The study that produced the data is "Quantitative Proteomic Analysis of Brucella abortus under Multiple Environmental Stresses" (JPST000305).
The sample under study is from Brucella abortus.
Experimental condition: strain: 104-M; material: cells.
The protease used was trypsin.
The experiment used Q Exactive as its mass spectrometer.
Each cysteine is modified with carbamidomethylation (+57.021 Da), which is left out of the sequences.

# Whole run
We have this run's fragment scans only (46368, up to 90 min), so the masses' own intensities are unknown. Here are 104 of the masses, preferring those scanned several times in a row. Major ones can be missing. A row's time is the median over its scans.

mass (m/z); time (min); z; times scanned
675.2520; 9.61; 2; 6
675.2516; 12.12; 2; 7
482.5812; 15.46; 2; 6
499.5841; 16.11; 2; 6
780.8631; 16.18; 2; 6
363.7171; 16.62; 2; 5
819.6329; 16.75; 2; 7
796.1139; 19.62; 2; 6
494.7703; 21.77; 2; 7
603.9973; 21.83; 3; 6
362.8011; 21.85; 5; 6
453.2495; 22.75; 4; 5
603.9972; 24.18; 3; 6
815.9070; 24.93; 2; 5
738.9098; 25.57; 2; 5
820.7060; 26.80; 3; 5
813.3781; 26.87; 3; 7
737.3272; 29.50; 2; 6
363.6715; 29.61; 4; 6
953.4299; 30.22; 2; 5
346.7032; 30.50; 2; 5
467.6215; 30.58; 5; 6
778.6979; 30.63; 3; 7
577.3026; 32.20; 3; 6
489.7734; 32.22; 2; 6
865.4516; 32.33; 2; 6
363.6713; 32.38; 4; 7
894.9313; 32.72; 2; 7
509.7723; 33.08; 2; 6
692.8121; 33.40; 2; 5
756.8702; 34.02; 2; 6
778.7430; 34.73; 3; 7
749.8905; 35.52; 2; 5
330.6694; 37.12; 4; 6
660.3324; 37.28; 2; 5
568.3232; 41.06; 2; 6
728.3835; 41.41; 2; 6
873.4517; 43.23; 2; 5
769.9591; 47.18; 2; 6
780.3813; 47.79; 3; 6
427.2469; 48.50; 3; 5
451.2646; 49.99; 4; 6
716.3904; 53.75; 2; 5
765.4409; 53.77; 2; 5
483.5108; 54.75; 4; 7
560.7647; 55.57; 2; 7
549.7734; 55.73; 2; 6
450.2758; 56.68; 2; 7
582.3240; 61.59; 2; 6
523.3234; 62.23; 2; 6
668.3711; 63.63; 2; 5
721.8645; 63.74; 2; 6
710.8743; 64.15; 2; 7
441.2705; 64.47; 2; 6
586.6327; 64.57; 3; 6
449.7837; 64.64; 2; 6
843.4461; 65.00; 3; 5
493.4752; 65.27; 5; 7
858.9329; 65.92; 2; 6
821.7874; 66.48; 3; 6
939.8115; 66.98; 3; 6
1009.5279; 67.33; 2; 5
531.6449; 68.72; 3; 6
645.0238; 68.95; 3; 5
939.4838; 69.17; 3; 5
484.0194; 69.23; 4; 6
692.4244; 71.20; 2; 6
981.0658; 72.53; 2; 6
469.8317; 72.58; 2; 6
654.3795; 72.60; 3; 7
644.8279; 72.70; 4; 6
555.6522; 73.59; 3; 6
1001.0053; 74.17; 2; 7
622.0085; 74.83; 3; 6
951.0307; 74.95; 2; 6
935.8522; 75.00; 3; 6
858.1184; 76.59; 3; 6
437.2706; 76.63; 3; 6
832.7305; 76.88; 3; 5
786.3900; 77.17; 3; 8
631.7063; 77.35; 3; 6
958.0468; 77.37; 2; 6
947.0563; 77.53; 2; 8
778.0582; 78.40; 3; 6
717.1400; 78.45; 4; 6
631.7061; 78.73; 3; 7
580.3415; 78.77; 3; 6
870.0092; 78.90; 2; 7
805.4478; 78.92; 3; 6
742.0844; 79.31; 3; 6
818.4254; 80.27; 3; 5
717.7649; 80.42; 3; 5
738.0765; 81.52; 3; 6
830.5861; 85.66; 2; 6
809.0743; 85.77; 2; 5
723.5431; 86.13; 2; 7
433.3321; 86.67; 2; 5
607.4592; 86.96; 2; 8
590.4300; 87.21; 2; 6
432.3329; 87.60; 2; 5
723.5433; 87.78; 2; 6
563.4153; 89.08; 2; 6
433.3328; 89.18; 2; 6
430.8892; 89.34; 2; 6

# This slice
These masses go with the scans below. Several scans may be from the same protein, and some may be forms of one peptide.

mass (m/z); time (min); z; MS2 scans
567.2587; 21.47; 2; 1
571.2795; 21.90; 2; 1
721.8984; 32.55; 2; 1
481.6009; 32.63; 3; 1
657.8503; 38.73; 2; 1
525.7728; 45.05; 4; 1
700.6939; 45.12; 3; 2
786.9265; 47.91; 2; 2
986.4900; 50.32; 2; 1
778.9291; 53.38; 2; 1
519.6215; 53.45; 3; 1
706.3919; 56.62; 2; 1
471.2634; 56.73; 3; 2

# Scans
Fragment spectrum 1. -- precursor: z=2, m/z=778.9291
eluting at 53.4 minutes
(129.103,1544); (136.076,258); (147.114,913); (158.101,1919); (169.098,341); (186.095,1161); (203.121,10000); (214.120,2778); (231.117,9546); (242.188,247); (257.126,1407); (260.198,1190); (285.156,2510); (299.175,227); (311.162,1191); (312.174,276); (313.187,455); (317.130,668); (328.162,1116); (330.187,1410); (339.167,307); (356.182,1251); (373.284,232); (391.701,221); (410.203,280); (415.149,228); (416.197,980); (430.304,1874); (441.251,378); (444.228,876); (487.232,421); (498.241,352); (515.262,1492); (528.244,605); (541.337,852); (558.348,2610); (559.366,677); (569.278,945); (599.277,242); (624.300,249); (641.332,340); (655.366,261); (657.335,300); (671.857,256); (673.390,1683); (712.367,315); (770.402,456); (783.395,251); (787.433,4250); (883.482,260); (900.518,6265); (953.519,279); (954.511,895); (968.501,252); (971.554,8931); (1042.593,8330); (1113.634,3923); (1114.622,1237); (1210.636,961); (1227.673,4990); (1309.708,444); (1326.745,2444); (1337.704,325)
Explained peaks: 147.114 is y1 | 260.198 is y2 | 373.284 is y3 | 430.304 is y4 | 673.390 is y6 | 787.433 is y7 | 900.518 is y8 | 971.554 is y9 | 1042.593 is y10 | 1113.634 is y11 | 1227.673 is y12 | 1326.745 is y13 | 231.117 is b2 | 330.187 is b3 | 444.228 is b4 | 515.262 is b5 | 657.335 is b7 | 129.103 is y1-H2O | 242.188 is y2-H2O | 541.337 is y5-NH3 | 1210.636 is y12-NH3 | 1309.708 is y13-NH3 | 312.174 is b3-H2O | 498.241 is b5-NH3 | 569.278 is b6-NH3 | 203.121 is a2 | 214.120 is int. VN | 257.126 is int. NAA | 285.156 is int. VNA | 299.175 is int. ALN | 313.187 is int. VVN | 328.162 is int. NAAA
Shortlist:
1. MVVNAAALNDQGLIK [near certain]

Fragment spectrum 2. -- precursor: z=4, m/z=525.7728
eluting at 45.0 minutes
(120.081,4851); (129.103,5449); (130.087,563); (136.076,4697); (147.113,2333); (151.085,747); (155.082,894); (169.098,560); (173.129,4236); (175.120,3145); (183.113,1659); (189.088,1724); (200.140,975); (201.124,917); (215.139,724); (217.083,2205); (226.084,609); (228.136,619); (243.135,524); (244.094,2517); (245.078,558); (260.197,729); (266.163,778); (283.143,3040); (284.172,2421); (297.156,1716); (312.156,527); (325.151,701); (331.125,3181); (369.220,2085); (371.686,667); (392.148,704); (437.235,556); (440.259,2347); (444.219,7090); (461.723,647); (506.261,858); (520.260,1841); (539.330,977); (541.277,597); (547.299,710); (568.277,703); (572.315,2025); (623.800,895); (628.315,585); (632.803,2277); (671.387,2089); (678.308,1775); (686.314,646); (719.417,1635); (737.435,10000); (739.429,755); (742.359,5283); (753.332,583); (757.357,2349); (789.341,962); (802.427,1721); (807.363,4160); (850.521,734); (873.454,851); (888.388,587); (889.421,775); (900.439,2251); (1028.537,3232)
Explained peaks: 147.113 is y1 | 284.172 is y2 | 440.259 is y4 | 539.330 is y5 | 737.435 is y7 | 369.220 is y7 2+ | 850.521 is y8 | 547.299 is y10 2+ | 506.261 is b4 | 678.308 is b6 | 807.363 is b7 | 129.103 is y1-H2O | 130.087 is y1-NH3 | 266.163 is y2-H2O | 719.417 is y7-H2O | 789.341 is b7-H2O | 900.439 is b17-NH3 2+ | 331.125 is int. SEN | 392.148 is int. FED | 120.081 is imm F
Shortlist:
1. KTFEDGELSENLPTVGVHK [near certain]

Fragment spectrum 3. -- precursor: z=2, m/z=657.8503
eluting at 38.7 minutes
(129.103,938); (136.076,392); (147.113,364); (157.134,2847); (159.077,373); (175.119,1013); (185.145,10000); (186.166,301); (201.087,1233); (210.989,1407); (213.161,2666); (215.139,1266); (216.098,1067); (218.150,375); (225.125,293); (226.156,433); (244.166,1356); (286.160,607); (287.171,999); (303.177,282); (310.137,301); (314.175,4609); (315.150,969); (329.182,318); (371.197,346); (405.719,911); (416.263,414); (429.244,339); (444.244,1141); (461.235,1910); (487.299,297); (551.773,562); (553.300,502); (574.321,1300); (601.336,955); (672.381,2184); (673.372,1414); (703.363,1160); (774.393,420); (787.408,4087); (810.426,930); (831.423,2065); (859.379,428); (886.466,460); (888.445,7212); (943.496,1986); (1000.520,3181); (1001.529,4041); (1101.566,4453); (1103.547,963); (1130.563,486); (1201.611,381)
Explained peaks: 147.113 is y1 | 218.150 is y2 | 461.235 is y4 | 574.321 is y5 | 703.363 is y6 | 774.393 is y7 | 831.423 is y8 | 888.445 is y9 | 1001.529 is y10 | 1130.563 is y11 | 1201.611 is y12 | 314.175 is b3 | 129.103 is y1-H2O | 329.182 is y3-H2O | 157.134 is a2
Shortlist:
1. LAELGGAEINEAK [near certain]

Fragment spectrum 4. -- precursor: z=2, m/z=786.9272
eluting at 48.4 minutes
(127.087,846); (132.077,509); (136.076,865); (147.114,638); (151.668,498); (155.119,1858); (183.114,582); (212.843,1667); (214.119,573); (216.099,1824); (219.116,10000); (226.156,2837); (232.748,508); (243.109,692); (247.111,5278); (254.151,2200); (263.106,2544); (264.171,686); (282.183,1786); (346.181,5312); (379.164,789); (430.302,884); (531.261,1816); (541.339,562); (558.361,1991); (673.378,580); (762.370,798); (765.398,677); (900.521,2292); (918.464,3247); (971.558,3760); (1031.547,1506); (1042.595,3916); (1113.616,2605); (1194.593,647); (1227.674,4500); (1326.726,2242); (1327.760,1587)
Compared with scan 1, the neutral mass is about 16.00 Da heavier. Shared peaks include scan 1's y4, y6, y8, y9, y10, y11, y12 and y13. Shifted by that mass: that scan's b2 to 247.111, b3 to 346.181, b5 to 531.261.
Explained peaks: 147.114 is y1 | 430.302 is y4 | 558.361 is y5 | 673.378 is y6 | 900.521 is y8 | 971.558 is y9 | 1042.595 is y10 | 1113.616 is y11 | 1227.674 is y12 | 1326.726 is y13 | 247.111 is b2 | 346.181 is b3 | 531.261 is b5 | 541.339 is y5-NH3 | 183.114 is b2-CH4SO | 282.183 is b3-CH4SO | 219.116 is a2 | 214.119 is int. VN
Shortlist:
1. M(+15.99)VVNAAALNDQGLIK [near certain]

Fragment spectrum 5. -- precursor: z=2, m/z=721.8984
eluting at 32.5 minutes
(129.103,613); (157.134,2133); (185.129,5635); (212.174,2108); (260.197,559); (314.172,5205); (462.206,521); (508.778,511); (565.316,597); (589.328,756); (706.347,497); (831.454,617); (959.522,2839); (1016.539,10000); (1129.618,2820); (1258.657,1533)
Relative to scan 3, this peptide measures about 128.10 Da heavier. The peaks in common include that scan's b3. Moved by the same mass: that scan's y4 to 589.328 (y5 here), y6 to 831.454 (y7 here), y8 to 959.522 (y9 here), y9 to 1016.539 (y10 here), y10 to 1129.618 (y11 here).
Explained peaks: 589.328 is y5 | 831.454 is y7 | 959.522 is y9 | 1016.539 is y10 | 508.778 is y10 2+ | 1129.618 is y11 | 565.316 is y11 2+ | 1258.657 is y12 | 185.129 is b2 | 314.172 is b3 | 129.103 is y1-H2O | 157.134 is a2
Shortlist:
1. LAELGGAEINEAKK [very likely]

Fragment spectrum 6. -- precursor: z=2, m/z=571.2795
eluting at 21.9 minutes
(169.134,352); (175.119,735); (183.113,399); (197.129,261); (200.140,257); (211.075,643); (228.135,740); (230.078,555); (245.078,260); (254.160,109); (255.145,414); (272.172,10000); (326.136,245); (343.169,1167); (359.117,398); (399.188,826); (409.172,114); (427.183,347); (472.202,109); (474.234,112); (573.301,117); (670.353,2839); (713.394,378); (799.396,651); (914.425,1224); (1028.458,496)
Explained peaks: 175.119 is y1 | 272.172 is y2 | 474.234 is y4 | 573.301 is y5 | 670.353 is y6 | 799.396 is y7 | 914.425 is y8 | 1028.458 is y9 | 228.135 is b2 | 472.202 is b4 | 254.160 is y2-H2O | 255.145 is y2-NH3 | 326.136 is b3-NH3 | 200.140 is a2 | 169.134 is int. PV-CO | 197.129 is int. PV | 230.078 is int. ND | 245.078 is int. DE | 399.188 is int. PVSD
Shortlist:
1. INDEPVSDPR [near certain]

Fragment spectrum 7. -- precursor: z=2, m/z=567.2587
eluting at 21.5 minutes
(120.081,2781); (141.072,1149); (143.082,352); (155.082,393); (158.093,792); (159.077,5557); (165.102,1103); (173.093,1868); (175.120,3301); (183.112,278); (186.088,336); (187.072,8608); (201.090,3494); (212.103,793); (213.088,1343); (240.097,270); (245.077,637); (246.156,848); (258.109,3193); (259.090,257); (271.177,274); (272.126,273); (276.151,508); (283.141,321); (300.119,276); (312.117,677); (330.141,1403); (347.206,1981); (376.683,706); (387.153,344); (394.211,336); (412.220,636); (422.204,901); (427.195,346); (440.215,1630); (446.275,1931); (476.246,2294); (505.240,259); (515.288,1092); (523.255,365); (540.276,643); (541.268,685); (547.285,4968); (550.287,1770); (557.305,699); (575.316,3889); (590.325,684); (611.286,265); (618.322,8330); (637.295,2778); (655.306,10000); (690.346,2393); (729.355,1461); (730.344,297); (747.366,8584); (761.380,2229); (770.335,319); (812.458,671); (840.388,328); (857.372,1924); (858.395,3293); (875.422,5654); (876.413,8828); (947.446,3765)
Explained peaks: 175.120 is y1 | 246.156 is y2 | 347.206 is y3 | 476.246 is y4 | 547.285 is y5 | 618.322 is y6 | 747.366 is y7 | 876.413 is y8 | 947.446 is y9 | 187.072 is b2 | 258.109 is b3 | 387.153 is b4 | 158.093 is y1-NH3 | 729.355 is y7-H2O | 730.344 is y7-NH3 | 858.395 is y8-H2O | 240.097 is b3-H2O | 159.077 is a2 | 143.082 is int. AA | 155.082 is int. TA-H2O | 173.093 is int. TA | 272.126 is int. AAE
Shortlist:
1. DAAEEAAETAR [near certain]

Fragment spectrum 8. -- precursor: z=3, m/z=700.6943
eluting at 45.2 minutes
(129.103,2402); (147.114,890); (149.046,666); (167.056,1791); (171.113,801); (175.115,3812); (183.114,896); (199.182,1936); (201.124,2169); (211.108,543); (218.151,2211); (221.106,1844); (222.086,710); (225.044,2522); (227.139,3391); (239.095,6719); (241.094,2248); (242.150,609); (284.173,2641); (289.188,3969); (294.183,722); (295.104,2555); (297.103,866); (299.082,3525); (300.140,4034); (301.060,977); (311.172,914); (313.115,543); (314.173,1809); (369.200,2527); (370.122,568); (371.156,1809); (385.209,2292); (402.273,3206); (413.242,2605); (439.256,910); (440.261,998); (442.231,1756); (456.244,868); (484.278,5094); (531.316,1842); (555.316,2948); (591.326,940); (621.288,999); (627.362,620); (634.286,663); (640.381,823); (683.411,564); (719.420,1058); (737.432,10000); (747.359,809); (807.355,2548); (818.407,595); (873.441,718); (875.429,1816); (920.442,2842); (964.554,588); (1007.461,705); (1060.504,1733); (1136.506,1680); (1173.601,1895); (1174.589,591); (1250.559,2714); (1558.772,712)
Same neutral mass as scan 2, in a different charge state and at about the same time. The peaks in common include scan 2's b7, y1, y2, y4 and y7.
Explained peaks: 147.114 is y1 | 284.173 is y2 | 440.261 is y4 | 640.381 is y6 | 737.432 is y7 | 964.554 is y9 | 621.288 is b5 | 807.355 is b7 | 920.442 is b8 | 1007.461 is b9 | 1136.506 is b10 | 1250.559 is b11 | 129.103 is y1-H2O | 719.420 is y7-H2O | 591.326 is int. PTVGVH
Shortlist:
1. KTFEDGELSENLPTVGVHK [near certain]

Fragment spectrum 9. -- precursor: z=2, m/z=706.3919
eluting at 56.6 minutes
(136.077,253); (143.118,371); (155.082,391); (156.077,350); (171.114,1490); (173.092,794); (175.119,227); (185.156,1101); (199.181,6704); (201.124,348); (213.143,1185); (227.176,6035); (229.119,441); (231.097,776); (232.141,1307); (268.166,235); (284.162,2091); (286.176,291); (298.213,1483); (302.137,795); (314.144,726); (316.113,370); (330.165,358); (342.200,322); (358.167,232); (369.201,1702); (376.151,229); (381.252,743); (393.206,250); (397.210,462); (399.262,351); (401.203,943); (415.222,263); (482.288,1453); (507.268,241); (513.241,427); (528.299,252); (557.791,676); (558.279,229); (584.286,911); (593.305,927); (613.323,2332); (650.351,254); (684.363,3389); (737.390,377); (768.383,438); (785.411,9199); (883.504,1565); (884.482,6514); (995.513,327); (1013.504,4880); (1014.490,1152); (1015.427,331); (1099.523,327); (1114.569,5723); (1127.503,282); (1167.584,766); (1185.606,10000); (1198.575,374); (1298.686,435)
Explained peaks: 175.119 is y1 | 232.141 is y2 | 369.201 is y3 | 482.288 is y4 | 613.323 is y5 | 684.363 is y6 | 785.411 is y7 | 393.206 is y7 2+ | 884.482 is y8 | 1013.504 is y9 | 507.268 is y9 2+ | 1114.569 is y10 | 557.791 is y10 2+ | 1185.606 is y11 | 593.305 is y11 2+ | 1298.686 is y12 | 227.176 is b2 | 298.213 is b3 | 399.262 is b4 | 528.299 is b5 | 768.383 is y7-NH3 | 995.513 is y9-H2O | 1167.584 is y11-H2O | 381.252 is b4-H2O | 199.181 is a2 | 155.082 is int. AT-H2O | 173.092 is int. AT | 201.124 is int. VT | 229.119 is int. EV | 231.097 is int. TE | 268.166 is int. LAT-H2O | 286.176 is int. LAT | 302.137 is int. ATE | 330.165 is int. TEV | 401.203 is int. ATEV | 415.222 is int. LATE
Shortlist:
1. ILATEVTAMLHGR [near certain]

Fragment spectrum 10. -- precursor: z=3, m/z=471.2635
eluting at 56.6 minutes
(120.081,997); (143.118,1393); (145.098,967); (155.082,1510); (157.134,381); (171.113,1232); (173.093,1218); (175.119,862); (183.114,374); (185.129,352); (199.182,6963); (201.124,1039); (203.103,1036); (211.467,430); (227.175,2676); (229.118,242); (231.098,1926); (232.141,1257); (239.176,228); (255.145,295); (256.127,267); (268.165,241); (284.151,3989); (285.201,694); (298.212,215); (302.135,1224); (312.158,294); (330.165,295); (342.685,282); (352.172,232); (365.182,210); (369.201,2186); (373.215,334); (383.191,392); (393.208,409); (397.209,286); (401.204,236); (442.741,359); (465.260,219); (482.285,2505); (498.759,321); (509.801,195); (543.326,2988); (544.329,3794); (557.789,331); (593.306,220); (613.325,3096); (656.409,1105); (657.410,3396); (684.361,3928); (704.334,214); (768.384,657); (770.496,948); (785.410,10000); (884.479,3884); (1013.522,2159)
Same neutral mass as scan 9, in a different charge state and at about the same time. Recurring here: that scan's y5, y6, y7, y7 2+, y8, y9, y10 2+ and y11 2+.
Explained peaks: 175.119 is y1 | 232.141 is y2 | 369.201 is y3 | 482.285 is y4 | 613.325 is y5 | 684.361 is y6 | 342.685 is y6 2+ | 785.410 is y7 | 393.208 is y7 2+ | 884.479 is y8 | 442.741 is y8 2+ | 1013.522 is y9 | 557.789 is y10 2+ | 593.306 is y11 2+ | 227.175 is b2 | 298.212 is b3 | 352.172 is y3-NH3 | 768.384 is y7-NH3 | 199.182 is a2 | 465.260 is precursor-H2O 3+ | 145.098 is int. AT-CO | 155.082 is int. AT-H2O | 157.134 is int. LA-CO | 173.093 is int. AT | 183.114 is int. VT-H2O | 185.129 is int. LA | 201.124 is int. VT | 203.103 is int. TE-CO | 229.118 is int. EV | 231.098 is int. TE | 302.135 is int. ATE | 312.158 is int. TEV-H2O | 330.165 is int. TEV | 401.204 is int. ATEV
Shortlist:
1. ILATEVTAMLHGR [near certain]

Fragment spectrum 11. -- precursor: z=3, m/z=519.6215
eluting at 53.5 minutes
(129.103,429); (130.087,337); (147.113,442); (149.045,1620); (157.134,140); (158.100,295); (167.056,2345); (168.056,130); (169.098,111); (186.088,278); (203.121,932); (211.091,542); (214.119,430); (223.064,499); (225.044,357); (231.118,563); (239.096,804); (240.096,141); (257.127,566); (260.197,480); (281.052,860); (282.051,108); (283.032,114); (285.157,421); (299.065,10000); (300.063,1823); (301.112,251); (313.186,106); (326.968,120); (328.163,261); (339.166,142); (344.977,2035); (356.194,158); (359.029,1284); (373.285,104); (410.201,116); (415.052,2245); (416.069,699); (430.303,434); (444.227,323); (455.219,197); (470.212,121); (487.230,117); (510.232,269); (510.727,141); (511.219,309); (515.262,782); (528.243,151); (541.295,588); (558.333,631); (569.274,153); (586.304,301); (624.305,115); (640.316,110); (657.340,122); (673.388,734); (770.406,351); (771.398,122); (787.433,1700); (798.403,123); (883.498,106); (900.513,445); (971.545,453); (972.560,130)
Same neutral mass as scan 1, in a different charge state and at about the same time. The peaks in common include that scan's y1, y2, y3, y4, y6, y7, y8 and y9.
Explained peaks: 147.113 is y1 | 260.197 is y2 | 373.285 is y3 | 430.303 is y4 | 673.388 is y6 | 787.433 is y7 | 900.513 is y8 | 971.545 is y9 | 231.118 is b2 | 444.227 is b4 | 515.262 is b5 | 586.304 is b6 | 657.340 is b7 | 129.103 is y1-H2O | 130.087 is y1-NH3 | 770.406 is y7-NH3 | 883.498 is y8-NH3 | 569.274 is b6-NH3 | 640.316 is b7-NH3 | 203.121 is a2 | 214.119 is int. AAA | 257.127 is int. NAA | 285.157 is int. VNA | 313.186 is int. VVN | 328.163 is int. NAAA | 356.194 is int. VNAA
Shortlist:
1. MVVNAAALNDQGLIK [near certain]

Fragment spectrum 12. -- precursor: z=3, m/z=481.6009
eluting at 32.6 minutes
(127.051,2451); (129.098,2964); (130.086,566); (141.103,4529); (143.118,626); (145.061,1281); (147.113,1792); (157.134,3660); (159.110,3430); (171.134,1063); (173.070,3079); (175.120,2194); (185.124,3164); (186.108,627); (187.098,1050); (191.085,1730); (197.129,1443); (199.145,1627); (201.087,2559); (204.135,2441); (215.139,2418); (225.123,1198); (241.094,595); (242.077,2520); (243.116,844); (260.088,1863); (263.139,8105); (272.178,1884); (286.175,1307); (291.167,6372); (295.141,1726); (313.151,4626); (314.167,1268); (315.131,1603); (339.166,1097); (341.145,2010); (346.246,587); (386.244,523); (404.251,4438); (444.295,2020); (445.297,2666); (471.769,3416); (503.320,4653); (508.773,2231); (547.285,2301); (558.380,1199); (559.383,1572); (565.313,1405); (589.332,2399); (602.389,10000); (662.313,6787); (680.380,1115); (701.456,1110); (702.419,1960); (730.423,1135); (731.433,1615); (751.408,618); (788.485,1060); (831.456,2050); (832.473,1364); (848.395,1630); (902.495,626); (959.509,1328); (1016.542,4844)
Same neutral mass as scan 5, at another charge and at about the same time. Recurring here: scan 5's b3, y5, y7, y9, y10, y10 2+ and y11 2+.
Explained peaks: 147.113 is y1 | 346.246 is y3 | 589.332 is y5 | 702.419 is y6 | 831.456 is y7 | 902.495 is y8 | 959.509 is y9 | 1016.542 is y10 | 508.773 is y10 2+ | 565.313 is y11 2+ | 314.167 is b3 | 130.086 is y1-NH3 | 157.134 is a2 | 286.175 is a3
Shortlist:
1. LAELGGAEINEAKK [near certain]
Probable co-eluting peptide: GDSVVVLSGK, charge 2, m/z 480.77; its peaks: 204.135 is y2 | 260.088 is b3 | 291.167 is y3 | 404.251 is y4 | 503.320 is y5 | 602.389 is y6 | 701.456 is y7 | 788.485 is y8

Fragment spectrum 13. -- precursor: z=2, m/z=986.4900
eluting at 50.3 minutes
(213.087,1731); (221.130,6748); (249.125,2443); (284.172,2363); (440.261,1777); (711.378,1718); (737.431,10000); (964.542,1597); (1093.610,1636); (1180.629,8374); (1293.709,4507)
Relative to scan 8, this peptide measures about 128.10 Da lighter. Recurring here: that scan's y2, y4, y7 and y9.
Explained peaks: 284.172 is y2 | 440.261 is y4 | 737.431 is y7 | 964.542 is y9 | 1093.610 is y10 | 1180.629 is y11 | 1293.709 is y12 | 249.125 is b2 | 221.130 is a2
Shortlist:
1. TFEDGELSENLPTVGVHK [very likely]

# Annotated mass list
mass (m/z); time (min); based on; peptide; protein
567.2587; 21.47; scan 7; DAAEEAAETAR; tyrS
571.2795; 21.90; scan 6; INDEPVSDPR; tyrS
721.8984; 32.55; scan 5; LAELGGAEINEAKK; tyrS
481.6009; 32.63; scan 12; LAELGGAEINEAKK; tyrS
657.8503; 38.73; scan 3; LAELGGAEINEAK; tyrS
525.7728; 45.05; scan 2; KTFEDGELSENLPTVGVHK; tyrS
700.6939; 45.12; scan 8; KTFEDGELSENLPTVGVHK; tyrS
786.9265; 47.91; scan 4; M(+15.99)VVNAAALNDQGLIK; tyrS
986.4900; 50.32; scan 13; TFEDGELSENLPTVGVHK; tyrS
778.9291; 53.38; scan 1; MVVNAAALNDQGLIK; tyrS
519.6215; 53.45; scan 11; MVVNAAALNDQGLIK; tyrS
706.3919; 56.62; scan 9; ILATEVTAMLHGR; tyrS
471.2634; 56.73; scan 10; ILATEVTAMLHGR; tyrS

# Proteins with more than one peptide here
- Scans 1, 2, 3, 4, 5, 6, 7, 8, 9, 10, 11, 12 and 13: 8 peptides of Tyrosine--tRNA ligase (tyrS, Q57DI5). These scans cover residues 287-343 and 379-403 of its 417 residues.